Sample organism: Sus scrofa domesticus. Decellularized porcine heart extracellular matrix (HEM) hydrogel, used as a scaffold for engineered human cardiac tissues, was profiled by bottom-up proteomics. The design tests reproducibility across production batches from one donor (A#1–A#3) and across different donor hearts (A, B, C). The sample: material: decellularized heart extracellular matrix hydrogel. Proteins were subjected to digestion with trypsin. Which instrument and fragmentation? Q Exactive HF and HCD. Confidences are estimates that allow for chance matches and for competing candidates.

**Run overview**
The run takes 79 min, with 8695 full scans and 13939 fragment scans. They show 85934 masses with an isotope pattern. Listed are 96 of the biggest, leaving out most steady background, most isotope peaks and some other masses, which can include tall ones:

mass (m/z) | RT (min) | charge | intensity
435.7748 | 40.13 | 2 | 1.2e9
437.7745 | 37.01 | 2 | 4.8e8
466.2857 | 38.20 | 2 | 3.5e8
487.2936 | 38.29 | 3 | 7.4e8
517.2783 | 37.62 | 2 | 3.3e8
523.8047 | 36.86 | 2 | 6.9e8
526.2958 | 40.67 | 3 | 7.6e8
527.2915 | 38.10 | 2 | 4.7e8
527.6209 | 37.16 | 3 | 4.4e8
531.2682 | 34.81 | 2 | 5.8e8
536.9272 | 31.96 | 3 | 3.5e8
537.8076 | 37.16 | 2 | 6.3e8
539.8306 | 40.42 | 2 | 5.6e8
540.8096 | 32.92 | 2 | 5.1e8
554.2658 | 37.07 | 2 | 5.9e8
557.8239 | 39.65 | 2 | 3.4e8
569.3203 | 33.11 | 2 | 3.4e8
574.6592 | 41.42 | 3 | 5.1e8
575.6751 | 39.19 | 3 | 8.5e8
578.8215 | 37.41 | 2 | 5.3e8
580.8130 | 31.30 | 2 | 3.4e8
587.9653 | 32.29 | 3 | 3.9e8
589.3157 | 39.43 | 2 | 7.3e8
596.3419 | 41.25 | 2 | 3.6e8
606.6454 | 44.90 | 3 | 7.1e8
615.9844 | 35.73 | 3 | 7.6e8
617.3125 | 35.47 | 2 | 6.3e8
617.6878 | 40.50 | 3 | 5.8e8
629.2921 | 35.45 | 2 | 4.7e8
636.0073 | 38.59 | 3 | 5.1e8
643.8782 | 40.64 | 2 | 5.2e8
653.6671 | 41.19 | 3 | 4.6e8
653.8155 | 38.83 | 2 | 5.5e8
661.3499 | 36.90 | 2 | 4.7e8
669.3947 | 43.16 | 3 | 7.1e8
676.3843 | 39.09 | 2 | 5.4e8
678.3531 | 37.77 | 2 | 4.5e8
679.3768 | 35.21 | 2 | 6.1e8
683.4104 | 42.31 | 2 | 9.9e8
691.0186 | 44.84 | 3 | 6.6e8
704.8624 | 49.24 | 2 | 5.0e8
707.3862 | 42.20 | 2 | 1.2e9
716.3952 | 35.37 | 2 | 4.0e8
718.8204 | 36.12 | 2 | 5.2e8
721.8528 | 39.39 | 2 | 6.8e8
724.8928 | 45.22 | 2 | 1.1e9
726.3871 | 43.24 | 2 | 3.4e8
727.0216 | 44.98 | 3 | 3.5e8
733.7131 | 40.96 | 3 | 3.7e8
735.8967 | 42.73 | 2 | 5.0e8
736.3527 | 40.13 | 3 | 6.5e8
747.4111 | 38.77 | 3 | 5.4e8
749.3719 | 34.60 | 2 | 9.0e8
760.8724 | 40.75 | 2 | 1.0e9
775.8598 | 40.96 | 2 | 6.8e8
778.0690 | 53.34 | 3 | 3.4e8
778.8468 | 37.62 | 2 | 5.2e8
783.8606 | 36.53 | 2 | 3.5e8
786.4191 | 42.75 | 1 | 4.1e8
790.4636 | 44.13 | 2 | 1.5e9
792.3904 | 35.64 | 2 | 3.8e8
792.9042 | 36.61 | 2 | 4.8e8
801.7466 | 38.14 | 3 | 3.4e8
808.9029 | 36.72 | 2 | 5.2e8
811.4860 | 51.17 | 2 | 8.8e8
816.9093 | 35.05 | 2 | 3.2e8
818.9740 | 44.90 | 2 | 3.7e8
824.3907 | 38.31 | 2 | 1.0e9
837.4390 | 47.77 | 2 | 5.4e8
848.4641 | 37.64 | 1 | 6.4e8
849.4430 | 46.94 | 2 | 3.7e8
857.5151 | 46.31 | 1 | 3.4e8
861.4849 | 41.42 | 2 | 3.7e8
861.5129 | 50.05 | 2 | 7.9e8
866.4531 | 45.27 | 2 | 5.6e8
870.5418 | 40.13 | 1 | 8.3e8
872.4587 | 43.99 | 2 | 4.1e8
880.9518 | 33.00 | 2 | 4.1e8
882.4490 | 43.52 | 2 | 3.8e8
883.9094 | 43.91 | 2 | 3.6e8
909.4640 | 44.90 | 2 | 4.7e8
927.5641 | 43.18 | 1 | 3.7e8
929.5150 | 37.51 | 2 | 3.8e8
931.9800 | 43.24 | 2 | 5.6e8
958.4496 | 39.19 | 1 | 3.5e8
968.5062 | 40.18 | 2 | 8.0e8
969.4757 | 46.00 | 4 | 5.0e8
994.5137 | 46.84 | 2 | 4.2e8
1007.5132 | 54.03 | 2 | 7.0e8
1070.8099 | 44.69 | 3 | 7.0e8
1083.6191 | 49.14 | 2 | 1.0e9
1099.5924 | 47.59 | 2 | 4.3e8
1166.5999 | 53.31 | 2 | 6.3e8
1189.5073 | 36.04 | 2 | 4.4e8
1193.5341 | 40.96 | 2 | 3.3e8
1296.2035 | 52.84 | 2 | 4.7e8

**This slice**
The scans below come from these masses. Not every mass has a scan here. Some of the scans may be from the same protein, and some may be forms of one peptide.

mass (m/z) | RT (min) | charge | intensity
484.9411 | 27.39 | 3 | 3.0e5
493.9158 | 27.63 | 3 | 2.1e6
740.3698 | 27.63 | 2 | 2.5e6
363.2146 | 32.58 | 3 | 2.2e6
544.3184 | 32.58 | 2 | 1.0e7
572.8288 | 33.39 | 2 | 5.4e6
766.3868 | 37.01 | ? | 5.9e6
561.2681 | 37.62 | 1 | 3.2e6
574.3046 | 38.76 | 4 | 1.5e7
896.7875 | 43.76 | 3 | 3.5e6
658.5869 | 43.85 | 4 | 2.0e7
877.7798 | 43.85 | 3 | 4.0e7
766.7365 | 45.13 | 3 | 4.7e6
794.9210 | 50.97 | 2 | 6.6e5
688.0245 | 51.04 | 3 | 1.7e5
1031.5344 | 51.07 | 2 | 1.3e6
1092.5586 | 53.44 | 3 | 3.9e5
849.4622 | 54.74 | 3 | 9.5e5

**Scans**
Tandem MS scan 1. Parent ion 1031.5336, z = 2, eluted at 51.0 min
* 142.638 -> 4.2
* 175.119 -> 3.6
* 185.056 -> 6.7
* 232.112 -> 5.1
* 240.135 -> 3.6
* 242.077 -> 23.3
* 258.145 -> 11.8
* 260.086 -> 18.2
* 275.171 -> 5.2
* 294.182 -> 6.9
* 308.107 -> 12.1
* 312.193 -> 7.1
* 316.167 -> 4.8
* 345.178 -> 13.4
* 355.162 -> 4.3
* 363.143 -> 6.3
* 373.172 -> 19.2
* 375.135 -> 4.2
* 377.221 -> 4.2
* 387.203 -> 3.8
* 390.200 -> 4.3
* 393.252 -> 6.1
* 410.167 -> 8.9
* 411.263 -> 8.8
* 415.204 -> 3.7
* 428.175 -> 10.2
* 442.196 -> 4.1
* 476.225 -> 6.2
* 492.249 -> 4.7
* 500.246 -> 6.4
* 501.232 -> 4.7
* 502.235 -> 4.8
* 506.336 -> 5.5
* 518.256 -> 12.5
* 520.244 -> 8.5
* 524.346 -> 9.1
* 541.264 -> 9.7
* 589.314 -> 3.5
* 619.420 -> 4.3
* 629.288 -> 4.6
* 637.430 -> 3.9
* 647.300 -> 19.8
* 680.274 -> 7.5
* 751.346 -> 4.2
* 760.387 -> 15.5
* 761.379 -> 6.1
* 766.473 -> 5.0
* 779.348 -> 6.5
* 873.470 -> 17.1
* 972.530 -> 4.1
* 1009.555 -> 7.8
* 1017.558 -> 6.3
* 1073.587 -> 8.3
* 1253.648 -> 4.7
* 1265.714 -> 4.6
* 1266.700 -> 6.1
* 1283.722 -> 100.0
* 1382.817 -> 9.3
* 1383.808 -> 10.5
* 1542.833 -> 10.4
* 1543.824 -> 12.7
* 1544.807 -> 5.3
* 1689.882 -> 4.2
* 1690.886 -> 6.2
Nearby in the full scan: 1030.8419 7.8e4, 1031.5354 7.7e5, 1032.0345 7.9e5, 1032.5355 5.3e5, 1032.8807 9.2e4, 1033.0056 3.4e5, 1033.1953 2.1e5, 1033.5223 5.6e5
Putative IDs:
  DSGLFC(cam)VPLTVLLEQDQK	firm
Annotated peaks: 275.171 y2; 390.200 y3; 518.256 y4; 647.300 y5; 760.387 y6; 873.470 y7; 972.530 y8; 1073.587 y9; 1283.722 y11; 1542.833 y13; 1689.882 y14; 260.086 b3; 373.172 b4; 520.244 b5; 680.274 b6; 779.348 b7; 1544.807 b14; 258.145 y2-NH3; 500.246 y4-H2O; 501.232 y4-NH3; 629.288 y5-H2O; 1265.714 y11-H2O; 1266.700 y11-NH3; 185.056 b2-H2O; 242.077 b3-H2O; 355.162 b4-H2O; 502.235 b5-H2O; 345.178 a4; 492.249 a5; 751.346 a7; 294.182 int PLT-H2O; 308.107 int FC(cam); 312.193 int PLT; 411.263 int VPLT; 524.346 int PLTVL; 637.430 int PLTVLL; 1543.824 y13 13C; 1690.886 y14 13C

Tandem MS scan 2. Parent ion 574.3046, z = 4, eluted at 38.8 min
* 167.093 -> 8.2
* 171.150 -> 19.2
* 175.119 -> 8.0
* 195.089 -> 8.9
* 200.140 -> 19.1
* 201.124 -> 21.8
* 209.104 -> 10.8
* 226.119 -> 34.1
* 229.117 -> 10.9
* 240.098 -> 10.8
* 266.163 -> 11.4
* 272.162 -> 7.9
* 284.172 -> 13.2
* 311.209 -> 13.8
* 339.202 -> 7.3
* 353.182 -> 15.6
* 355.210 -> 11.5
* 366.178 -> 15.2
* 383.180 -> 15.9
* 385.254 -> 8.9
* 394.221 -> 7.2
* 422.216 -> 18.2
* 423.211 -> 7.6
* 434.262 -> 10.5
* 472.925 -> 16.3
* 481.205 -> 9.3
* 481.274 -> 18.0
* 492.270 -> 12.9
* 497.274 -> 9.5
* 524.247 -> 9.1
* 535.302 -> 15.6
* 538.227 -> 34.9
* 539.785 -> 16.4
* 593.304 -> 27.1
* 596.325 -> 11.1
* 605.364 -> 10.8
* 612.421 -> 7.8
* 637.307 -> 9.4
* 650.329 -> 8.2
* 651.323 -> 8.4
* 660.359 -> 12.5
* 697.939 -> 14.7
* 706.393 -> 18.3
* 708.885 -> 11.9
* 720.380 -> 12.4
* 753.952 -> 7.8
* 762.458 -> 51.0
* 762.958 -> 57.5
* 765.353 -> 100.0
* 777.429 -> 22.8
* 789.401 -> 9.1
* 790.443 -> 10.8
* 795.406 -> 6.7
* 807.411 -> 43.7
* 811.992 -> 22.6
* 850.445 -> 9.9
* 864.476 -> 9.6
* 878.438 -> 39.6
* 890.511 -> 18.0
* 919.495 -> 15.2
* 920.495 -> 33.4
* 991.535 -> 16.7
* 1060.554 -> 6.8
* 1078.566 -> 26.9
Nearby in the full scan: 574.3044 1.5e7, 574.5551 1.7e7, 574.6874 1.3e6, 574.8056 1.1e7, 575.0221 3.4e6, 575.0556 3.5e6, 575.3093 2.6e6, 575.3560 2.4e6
Putative IDs:
  (cam)-AVGHLDDLPGALSALSDLHAHK	tentative
  AVGH(cam)LDDLPGALSALSDLHAHK	speculative
The peaks do not settle the modification site.
Annotated peaks for the leading candidate: 284.172 y2; 355.210 y3; 492.270 y4; 720.380 y6; 807.411 y7; 920.495 y8; 991.535 y9; 1078.566 y10; 539.785 y10(2+); 596.325 y11(2+); 660.359 y13(2+); 708.885 y14(2+); 472.925 y14(3+); 422.216 b4; 535.302 b5; 650.329 b6; 765.353 b7; 383.180 b7(2+); 878.438 b8; 266.163 y2-H2O; 789.401 y7-H2O; 1060.554 y10-H2O; 200.140 a2; 394.221 a4; 850.445 a8; 167.093 int GH-CO; 195.089 int GH; 201.124 int LS; 209.104 int HA; 226.119 int PGA; 229.117 int LD; 272.162 int ALS; 339.202 int LPGA; 366.178 int HLD; 481.205 int HLDD; 497.274 int PGALSA

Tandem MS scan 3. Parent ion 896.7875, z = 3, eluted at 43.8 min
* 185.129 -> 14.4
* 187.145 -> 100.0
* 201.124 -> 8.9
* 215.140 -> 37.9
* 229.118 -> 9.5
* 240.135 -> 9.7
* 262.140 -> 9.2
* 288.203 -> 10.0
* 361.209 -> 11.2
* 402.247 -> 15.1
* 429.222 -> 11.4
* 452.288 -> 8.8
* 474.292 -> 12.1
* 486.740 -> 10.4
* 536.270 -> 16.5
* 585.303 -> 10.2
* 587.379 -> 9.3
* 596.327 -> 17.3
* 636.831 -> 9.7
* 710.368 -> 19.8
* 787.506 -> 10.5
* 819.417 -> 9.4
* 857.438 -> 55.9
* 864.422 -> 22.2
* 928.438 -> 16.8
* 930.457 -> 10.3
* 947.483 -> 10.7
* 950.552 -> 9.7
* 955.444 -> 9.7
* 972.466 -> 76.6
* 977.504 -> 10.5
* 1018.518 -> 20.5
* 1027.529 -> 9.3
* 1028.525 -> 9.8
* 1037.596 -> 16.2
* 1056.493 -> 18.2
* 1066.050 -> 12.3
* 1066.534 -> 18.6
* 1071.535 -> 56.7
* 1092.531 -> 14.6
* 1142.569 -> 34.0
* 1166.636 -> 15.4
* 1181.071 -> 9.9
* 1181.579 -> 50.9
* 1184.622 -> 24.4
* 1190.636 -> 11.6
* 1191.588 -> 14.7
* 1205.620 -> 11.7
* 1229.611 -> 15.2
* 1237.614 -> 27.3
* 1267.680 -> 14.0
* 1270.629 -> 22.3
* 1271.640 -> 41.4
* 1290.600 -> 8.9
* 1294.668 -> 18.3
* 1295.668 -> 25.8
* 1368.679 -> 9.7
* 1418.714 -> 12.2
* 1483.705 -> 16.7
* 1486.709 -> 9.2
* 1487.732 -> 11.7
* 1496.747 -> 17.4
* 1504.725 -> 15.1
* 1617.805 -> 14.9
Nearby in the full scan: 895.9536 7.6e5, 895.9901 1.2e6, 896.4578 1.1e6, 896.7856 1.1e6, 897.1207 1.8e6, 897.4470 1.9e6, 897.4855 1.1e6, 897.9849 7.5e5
Putative IDs:
  TILDDLRAEDQFSLVDFNH(cam)NIR	good
Annotated peaks: 288.203 y2; 402.247 y3; 596.327 y4; 710.368 y5; 857.438 y6; 429.222 y6(2+); 972.466 y7; 486.740 y7(2+); 1071.535 y8; 536.270 y8(2+); 1184.622 y9; 1271.640 y10; 1418.714 y11; 1066.050 y17(2+); 1181.071 y19(2+); 1237.614 y20(2+); 215.140 b2; 1027.529 b9; 1142.569 b10; 1270.629 b11; 1504.725 b13; 1617.805 b14; 955.444 y7-NH3; 1486.709 b13-H2O; 187.145 a2; 201.124 int SL; 229.118 int LD; 1028.525 b9 13C

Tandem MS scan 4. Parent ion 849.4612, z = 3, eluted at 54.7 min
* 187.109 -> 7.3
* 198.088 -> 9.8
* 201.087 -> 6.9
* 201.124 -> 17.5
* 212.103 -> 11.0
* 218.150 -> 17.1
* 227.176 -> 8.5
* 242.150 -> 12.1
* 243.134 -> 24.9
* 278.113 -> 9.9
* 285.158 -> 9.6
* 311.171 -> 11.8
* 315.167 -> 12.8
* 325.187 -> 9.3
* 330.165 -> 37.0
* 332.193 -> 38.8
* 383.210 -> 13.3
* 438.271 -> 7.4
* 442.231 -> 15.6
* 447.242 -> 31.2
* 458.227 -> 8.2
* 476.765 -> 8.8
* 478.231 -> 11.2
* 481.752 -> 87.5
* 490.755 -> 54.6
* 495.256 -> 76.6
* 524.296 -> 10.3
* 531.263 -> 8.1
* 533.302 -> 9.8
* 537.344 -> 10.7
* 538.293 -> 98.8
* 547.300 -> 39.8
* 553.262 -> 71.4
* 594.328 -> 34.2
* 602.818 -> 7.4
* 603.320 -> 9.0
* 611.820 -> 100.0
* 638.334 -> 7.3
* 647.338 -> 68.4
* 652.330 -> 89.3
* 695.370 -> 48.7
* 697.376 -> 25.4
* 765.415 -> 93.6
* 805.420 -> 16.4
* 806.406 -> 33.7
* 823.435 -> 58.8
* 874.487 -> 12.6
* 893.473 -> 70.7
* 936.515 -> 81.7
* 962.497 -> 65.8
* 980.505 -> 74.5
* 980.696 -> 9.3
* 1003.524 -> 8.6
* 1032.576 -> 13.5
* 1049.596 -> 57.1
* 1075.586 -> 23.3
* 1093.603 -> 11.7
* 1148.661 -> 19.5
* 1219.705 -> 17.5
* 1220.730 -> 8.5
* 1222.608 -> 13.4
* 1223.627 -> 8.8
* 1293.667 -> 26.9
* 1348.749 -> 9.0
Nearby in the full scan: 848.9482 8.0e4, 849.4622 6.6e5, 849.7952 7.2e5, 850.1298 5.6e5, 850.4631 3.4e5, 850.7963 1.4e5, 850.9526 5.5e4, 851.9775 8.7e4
Putative IDs: unassigned

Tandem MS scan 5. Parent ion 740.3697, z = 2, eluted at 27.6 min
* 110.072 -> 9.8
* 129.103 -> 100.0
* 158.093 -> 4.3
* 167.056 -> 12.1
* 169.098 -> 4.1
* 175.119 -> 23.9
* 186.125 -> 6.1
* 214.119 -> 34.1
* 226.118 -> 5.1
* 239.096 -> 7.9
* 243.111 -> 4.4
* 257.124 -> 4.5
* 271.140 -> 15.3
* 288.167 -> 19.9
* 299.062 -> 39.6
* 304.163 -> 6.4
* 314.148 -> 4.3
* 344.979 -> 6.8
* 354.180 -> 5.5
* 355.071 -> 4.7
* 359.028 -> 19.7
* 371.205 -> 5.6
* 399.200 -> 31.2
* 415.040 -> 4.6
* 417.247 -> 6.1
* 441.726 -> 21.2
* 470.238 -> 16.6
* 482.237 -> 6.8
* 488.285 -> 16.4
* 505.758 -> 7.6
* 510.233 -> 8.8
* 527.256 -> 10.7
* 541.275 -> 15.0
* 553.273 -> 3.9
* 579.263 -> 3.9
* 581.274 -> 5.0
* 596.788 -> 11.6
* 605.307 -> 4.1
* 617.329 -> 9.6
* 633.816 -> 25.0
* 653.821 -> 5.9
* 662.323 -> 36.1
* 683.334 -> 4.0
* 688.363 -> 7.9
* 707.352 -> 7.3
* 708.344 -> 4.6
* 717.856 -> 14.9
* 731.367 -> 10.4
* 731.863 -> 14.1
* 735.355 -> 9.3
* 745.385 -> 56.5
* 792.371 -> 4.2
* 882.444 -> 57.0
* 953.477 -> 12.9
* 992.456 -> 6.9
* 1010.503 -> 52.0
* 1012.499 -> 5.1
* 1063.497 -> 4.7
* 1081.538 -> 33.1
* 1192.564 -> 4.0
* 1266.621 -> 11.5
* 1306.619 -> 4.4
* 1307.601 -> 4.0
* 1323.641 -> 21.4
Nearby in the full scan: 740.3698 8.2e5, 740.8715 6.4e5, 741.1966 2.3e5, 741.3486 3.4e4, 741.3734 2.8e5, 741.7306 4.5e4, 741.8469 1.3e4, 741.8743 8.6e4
Putative IDs:
  (cam)-VGGQAGAHGAEALER	good
Annotated peaks: 175.119 y1; 304.163 y2; 417.247 y3; 488.285 y4; 617.329 y5; 688.363 y6; 745.385 y7; 882.444 y8; 441.726 y8(2+); 953.477 y9; 1010.503 y10; 505.758 y10(2+); 1081.538 y11; 541.275 y11(2+); 605.307 y12(2+); 1266.621 y13; 633.816 y13(2+); 1323.641 y14; 662.323 y14(2+); 214.119 b2; 271.140 b3; 399.200 b4; 470.238 b5; 527.256 b6; 735.355 b8; 792.371 b9; 992.456 b11; 1063.497 b12; 158.093 y1-NH3; 1192.564 y12-NH3; 596.788 y12-NH3(2+); 1306.619 y14-NH3; 510.233 b6-NH3; 581.274 b7-NH3; 129.103 a1; 186.125 a2; 371.205 a4; 731.367 p-H2O(2+); 731.863 p-NH3(2+); 243.111 int GGQ; 257.124 int GQA; 314.148 int GGQA; 110.072 Imm-H

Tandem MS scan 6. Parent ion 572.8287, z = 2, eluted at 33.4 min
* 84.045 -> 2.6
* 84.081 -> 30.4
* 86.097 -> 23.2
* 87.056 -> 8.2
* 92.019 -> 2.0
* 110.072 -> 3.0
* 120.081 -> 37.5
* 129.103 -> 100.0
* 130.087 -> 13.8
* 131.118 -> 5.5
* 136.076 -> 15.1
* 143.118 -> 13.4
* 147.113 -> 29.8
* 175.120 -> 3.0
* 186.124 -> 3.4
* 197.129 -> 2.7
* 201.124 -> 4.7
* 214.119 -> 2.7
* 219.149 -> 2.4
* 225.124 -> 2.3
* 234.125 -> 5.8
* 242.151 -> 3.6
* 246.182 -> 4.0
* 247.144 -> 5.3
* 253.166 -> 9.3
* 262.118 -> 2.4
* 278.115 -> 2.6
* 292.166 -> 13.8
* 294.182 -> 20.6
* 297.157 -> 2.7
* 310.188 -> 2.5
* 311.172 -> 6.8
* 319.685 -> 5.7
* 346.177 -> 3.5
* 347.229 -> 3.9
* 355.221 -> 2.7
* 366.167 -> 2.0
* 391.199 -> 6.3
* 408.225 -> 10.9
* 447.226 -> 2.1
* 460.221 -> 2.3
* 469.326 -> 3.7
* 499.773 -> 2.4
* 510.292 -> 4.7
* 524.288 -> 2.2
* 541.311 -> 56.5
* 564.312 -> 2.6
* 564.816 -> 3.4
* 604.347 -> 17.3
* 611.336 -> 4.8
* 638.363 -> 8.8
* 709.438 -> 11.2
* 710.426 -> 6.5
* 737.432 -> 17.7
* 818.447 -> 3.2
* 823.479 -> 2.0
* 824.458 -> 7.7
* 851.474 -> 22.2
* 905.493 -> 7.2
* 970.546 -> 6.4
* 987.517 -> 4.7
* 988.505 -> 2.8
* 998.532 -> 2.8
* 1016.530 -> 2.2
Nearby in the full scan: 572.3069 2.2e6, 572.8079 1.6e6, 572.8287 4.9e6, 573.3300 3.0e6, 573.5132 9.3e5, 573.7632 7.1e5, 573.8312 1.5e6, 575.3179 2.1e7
Putative IDs:
  (cam)-LRVDPVNFK	fair
Annotated peaks: 147.113 y1; 294.182 y2; 408.225 y3; 604.347 y5; 818.447 y7; 541.311 b4; 638.363 b5; 319.685 b5(2+); 737.432 b6; 851.474 b7; 499.773 b8(2+); 129.103 y1-H2O; 130.087 y1-NH3; 391.199 y3-NH3; 310.188 b2-NH3; 524.288 b4-NH3; 311.172 b5-NH3(2+); 143.118 a1; 709.438 a6; 823.479 a7; 564.312 p-NH3(2+); 186.124 int VN-CO; 197.129 int PV; 214.119 int VN; 234.125 int NF-CO; 262.118 int NF; 84.081 Imm-K-NH3; 86.097 Imm-L/I; 87.056 Imm-N; 120.081 Imm-F; 564.816 p-NH3(2+) 13C

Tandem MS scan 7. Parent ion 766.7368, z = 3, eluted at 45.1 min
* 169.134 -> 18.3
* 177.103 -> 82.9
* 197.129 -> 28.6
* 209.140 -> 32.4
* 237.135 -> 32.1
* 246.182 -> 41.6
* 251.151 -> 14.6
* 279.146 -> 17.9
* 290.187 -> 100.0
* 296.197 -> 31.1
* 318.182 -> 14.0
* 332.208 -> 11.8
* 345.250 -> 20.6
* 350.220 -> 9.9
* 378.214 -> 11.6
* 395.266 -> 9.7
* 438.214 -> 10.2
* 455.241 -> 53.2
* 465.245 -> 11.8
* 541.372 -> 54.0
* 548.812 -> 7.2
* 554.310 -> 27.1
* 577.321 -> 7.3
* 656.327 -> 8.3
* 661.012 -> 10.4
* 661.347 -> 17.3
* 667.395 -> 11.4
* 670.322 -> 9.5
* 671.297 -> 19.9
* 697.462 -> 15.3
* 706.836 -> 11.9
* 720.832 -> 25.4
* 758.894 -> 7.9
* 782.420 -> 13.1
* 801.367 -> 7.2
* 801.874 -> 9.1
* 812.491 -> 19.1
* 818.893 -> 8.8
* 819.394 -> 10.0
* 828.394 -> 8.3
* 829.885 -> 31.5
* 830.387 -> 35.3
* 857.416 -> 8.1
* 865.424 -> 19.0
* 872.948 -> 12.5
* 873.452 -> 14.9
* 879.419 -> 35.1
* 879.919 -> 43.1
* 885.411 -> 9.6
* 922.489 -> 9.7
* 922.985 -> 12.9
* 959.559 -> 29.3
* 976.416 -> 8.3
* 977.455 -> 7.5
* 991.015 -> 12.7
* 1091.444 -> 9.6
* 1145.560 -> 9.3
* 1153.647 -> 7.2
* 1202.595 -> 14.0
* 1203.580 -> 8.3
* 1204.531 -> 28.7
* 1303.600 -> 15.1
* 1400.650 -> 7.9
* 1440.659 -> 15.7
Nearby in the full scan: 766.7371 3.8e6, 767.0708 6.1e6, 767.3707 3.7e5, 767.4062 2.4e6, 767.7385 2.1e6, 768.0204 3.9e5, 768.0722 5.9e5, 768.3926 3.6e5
Putative IDs:
  (cam)-FLHVLDTFDGHFDGVPVVVK	tentative
Annotated peaks: 246.182 y2; 345.250 y3; 541.372 y5; 697.462 y7; 812.491 y8; 959.559 y9; 548.812 y10(2+); 1153.647 y11; 577.321 y11(2+); 758.894 y14(2+); 872.948 y16(2+); 922.489 y17(2+); 991.015 y18(2+); 661.012 y18(3+); 318.182 b2; 455.241 b3; 554.310 b4; 667.395 b5; 782.420 b6; 1145.560 b9; 1202.595 b10; 670.322 b11(2+); 801.367 b13(2+); 829.885 b14(2+); 879.419 b15(2+); 177.103 a1; 290.187 a2; 169.134 int VP-CO; 197.129 int VP; 209.140 int HV-CO; 237.135 int HV; 251.151 int LH; 296.197 int VPV; 350.220 int LHV; 395.266 int VPVV; 465.245 int HVLD; 661.347 y18(3+) 13C; 801.874 b13(2+) 13C; 830.387 b14(2+) 13C; 873.452 y16(2+) 13C; 879.919 b15(2+) 13C; 922.985 y17(2+) 13C

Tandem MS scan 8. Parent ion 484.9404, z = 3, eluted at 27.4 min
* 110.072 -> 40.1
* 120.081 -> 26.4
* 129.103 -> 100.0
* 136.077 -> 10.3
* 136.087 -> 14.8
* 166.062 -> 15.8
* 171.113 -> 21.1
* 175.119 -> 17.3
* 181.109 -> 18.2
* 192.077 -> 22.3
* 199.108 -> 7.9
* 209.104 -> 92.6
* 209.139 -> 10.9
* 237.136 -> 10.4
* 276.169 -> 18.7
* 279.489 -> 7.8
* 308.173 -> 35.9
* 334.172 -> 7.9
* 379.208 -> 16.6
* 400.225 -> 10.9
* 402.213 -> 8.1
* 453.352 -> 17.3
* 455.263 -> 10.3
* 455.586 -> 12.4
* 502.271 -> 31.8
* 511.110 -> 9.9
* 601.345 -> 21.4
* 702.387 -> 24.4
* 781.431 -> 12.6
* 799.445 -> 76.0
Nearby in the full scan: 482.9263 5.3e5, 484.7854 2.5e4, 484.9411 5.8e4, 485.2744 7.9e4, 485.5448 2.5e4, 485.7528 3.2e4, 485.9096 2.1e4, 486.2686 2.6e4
Putative IDs:
  AHVAFKPTVAQQR	firm
Annotated peaks: 175.119 y1; 502.271 y4; 601.345 y5; 702.387 y6; 799.445 y7; 400.225 y7(2+); 209.104 b2; 308.173 b3; 379.208 b4; 781.431 y7-H2O; 455.263 y8-H2O(2+); 181.109 a2; 171.113 int VA; 199.108 int PT; 209.139 int HV-CO; 237.136 int HV; 276.169 int FK; 110.072 Imm-H; 120.081 Imm-F

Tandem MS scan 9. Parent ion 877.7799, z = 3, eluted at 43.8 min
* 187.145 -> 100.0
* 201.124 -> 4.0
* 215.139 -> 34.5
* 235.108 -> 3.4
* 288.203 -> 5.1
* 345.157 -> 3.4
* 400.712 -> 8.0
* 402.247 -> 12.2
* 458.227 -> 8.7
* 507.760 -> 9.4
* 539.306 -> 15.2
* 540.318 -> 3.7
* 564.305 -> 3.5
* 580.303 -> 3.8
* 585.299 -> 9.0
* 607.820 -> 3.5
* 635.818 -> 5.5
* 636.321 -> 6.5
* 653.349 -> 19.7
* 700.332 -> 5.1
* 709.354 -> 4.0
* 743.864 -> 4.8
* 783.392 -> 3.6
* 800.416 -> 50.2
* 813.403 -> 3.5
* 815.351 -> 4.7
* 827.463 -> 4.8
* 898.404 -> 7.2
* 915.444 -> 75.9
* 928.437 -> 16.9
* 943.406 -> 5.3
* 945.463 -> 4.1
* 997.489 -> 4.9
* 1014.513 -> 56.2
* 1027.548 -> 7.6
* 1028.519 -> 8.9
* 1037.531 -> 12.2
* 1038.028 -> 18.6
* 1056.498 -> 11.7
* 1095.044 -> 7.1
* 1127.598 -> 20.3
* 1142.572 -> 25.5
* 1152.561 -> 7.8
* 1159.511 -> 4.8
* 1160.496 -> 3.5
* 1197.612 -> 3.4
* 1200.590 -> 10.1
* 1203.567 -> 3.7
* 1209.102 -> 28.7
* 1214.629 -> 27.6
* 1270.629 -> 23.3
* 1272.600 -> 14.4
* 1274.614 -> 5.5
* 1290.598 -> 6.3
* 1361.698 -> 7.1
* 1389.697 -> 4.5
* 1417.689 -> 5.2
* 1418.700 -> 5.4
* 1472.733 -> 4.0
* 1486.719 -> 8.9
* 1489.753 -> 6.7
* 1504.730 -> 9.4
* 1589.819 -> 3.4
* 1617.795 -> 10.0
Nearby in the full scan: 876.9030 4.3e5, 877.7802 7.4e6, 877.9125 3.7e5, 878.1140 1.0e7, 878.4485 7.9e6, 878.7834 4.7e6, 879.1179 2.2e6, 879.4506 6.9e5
Compared with scan 3, the neutral mass is about 57.02 Da lighter. The peaks in common include scan 3's b2, b9, b10, b11, b13, y2 and y3. Shifted by that mass, divided by the ion's charge: that scan's y4 to 539.306, y5 to 653.349, y6 to 800.416, y6(2+) to 400.712, y7 to 915.444.
Putative IDs:
  TILDDLRAEDQFSLVDFNHNIR	firm
Annotated peaks: 288.203 y2; 402.247 y3; 539.306 y4; 653.349 y5; 800.416 y6; 400.712 y6(2+); 915.444 y7; 458.227 y7(2+); 1014.513 y8; 507.760 y8(2+); 1127.598 y9; 564.305 y9(2+); 1214.629 y10; 607.820 y10(2+); 1361.698 y11; 1489.753 y12; 1037.531 y17(2+); 1095.044 y18(2+); 1152.561 y19(2+); 1209.102 y20(2+); 215.139 b2; 827.463 b7; 1027.548 b9; 1142.572 b10; 1270.629 b11; 635.818 b11(2+); 1417.689 b12; 709.354 b12(2+); 1504.730 b13; 636.321 y5-NH3; 783.392 y6-NH3; 997.489 y8-NH3; 1197.612 y10-NH3; 1472.733 y12-NH3; 1028.519 y17-H2O(2+); 1200.590 y20-NH3(2+); 1486.719 b13-H2O; 743.864 b13-H2O(2+); 187.145 a2; 1389.697 a12; 201.124 int SL; 235.108 int FS; 1038.028 y17(2+) 13C; 1418.700 b12 13C

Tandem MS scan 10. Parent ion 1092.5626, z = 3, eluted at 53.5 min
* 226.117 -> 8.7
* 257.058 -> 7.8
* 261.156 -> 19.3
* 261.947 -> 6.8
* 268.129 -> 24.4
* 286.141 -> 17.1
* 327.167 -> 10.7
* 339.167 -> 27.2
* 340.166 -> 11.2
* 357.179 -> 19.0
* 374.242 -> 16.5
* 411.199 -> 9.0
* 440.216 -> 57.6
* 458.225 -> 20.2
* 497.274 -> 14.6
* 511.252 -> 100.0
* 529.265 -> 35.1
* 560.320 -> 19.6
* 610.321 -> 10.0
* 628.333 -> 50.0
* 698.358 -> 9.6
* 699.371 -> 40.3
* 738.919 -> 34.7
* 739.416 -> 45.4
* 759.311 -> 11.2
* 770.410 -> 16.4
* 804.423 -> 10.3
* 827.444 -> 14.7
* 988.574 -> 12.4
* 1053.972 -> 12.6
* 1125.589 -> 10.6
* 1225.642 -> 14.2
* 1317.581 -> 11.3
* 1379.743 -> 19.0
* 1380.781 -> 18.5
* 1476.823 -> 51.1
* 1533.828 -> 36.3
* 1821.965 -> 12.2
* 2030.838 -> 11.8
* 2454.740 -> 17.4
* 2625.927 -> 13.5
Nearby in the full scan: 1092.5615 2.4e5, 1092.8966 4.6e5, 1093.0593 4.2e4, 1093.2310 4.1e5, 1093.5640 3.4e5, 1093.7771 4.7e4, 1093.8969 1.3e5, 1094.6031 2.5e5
Putative IDs:
  (ac)-AATATAVAAGAGATAGAESAEGPPGPAAALELWLNK	good
Annotated peaks: 261.156 y2; 374.242 y3; 560.320 y4; 1476.823 y14; 738.919 y14(2+); 1125.589 y23(2+); 286.141 b3; 357.179 b4; 458.225 b5; 529.265 b6; 628.333 b7; 699.371 b8; 770.410 b9; 268.129 b3-H2O; 339.167 b4-H2O; 440.216 b5-H2O; 511.252 b6-H2O; 610.321 b7-H2O; 739.416 y14(2+) 13C

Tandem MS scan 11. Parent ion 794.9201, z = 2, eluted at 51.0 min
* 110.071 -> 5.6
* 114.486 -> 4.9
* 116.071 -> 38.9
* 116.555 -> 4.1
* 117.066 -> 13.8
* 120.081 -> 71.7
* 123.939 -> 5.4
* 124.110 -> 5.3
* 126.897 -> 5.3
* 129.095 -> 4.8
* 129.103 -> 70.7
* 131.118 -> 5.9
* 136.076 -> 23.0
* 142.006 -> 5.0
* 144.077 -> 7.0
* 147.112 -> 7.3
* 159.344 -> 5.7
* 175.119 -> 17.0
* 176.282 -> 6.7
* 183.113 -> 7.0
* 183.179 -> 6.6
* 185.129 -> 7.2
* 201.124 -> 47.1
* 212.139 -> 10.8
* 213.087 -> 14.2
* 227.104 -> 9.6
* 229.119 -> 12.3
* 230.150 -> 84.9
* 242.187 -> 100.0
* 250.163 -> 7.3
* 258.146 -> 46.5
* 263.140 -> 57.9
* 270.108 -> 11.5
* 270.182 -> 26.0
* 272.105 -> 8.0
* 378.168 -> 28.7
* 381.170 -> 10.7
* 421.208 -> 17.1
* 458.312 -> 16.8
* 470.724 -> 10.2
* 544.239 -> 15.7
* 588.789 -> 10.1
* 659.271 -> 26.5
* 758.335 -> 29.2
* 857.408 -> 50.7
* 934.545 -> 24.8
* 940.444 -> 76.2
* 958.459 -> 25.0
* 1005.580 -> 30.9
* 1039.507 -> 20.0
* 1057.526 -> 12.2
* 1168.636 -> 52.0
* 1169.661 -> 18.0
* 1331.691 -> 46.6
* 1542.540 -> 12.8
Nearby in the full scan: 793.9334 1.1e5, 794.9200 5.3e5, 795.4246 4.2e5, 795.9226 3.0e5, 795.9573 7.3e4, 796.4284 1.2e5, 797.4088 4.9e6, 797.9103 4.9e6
Putative IDs: not identified

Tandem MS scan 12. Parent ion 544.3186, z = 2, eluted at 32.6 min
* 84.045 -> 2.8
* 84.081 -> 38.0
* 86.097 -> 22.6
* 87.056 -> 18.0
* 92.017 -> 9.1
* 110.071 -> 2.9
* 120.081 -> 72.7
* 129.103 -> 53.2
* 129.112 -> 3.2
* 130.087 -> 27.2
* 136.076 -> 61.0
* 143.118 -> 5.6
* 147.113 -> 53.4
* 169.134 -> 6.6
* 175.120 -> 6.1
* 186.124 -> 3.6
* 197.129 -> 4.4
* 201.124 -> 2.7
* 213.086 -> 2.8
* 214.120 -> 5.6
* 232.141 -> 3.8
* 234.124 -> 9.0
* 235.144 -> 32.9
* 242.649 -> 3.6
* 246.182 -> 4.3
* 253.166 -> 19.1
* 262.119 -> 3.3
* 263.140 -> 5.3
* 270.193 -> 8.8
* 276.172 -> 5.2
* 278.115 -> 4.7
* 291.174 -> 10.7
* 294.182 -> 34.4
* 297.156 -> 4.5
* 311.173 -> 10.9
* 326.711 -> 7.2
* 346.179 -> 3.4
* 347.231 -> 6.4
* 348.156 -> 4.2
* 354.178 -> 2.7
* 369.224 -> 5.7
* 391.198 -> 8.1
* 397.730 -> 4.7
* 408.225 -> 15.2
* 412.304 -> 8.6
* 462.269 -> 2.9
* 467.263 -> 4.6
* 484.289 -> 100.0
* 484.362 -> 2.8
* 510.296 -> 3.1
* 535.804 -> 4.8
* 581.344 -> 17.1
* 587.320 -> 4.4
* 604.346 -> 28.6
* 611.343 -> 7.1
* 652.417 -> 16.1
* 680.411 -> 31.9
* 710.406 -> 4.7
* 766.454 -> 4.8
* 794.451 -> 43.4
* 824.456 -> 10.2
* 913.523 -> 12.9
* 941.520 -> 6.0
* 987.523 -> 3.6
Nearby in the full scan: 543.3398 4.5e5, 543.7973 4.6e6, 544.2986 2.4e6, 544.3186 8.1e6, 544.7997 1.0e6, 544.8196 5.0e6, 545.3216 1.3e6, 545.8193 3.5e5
Putative IDs:
  LRVDPVNFK	firm
Annotated peaks: 147.113 y1; 294.182 y2; 408.225 y3; 604.346 y5; 270.193 b2; 484.289 b4; 242.649 b4(2+); 581.344 b5; 291.174 b5(2+); 680.411 b6; 794.451 b7; 397.730 b7(2+); 941.520 b8; 129.103 y1-H2O; 130.087 y1-NH3; 276.172 y2-H2O; 391.198 y3-NH3; 587.320 y5-NH3; 253.166 b2-NH3; 467.263 b4-NH3; 652.417 a6; 766.454 a7; 913.523 a8; 535.804 p-NH3(2+); 169.134 int PV-CO; 186.124 int VN-CO; 197.129 int PV; 213.086 int DP; 214.120 int VN; 234.124 int NF-CO; 262.119 int NF; 311.173 int PVN; 84.081 Imm-K-NH3; 86.097 Imm-L/I; 87.056 Imm-N; 120.081 Imm-F; 129.112 Imm-R

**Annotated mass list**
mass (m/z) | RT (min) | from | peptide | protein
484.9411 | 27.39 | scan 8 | AHVAFKPTVAQQR | ITIH2
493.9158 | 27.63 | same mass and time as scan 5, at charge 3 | (cam)-VGGQAGAHGAEALER | HBA (or a close relative)
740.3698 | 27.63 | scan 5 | (cam)-VGGQAGAHGAEALER | HBA (or a close relative)
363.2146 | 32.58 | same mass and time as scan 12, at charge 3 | LRVDPVNFK | HBA (or a close relative)
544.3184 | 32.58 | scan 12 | LRVDPVNFK | HBA (or a close relative)
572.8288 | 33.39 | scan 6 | (cam)-LRVDPVNFK (uncertain) | HBA (or a close relative), if the peptide is right
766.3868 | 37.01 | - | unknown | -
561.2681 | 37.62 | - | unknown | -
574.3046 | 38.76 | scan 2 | (cam)-AVGHLDDLPGALSALSDLHAHK (only a guess) | HBA (or a close relative), if the peptide is right
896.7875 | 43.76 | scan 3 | TILDDLRAEDQFSLVDFNH(cam)NIR | ITIH2
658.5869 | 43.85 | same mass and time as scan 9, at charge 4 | TILDDLRAEDQFSLVDFNHNIR | ITIH2
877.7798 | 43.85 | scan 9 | TILDDLRAEDQFSLVDFNHNIR | ITIH2
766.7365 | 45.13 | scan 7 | (cam)-FLHVLDTFDGHFDGVPVVVK (uncertain) | ITIH2, if the peptide is right
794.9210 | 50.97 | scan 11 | unknown | -
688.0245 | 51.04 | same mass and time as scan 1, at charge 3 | DSGLFC(cam)VPLTVLLEQDQK | ARHGAP18
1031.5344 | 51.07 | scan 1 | DSGLFC(cam)VPLTVLLEQDQK | ARHGAP18
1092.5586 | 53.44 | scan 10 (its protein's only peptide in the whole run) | (ac)-AATATAVAAGAGATAGAESAEGPPGPAAALELWLNK | Golgi associated, gamma adaptin ear containing, ARF binding protein 2 (A0A8D1L969) (rests on one peptide)
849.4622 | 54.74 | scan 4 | unknown | -

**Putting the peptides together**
- Scans 3, 8 and 9: 2 peptides of Inter-alpha-trypsin inhibitor heavy chain H2 (ITIH2, O02668). These scans cover residues 236-248 and 324-345 of its 935 residues. Scan 7 may belong here too.
- Scans 5 and 12: 2 peptides of Hemoglobin subunit alpha (HBA, P01965). These scans cover residues 17-31 and 91-99 of its 141 residues. 1 of the peptides could also come from a close relative. Scans 2 and 6 may belong here too.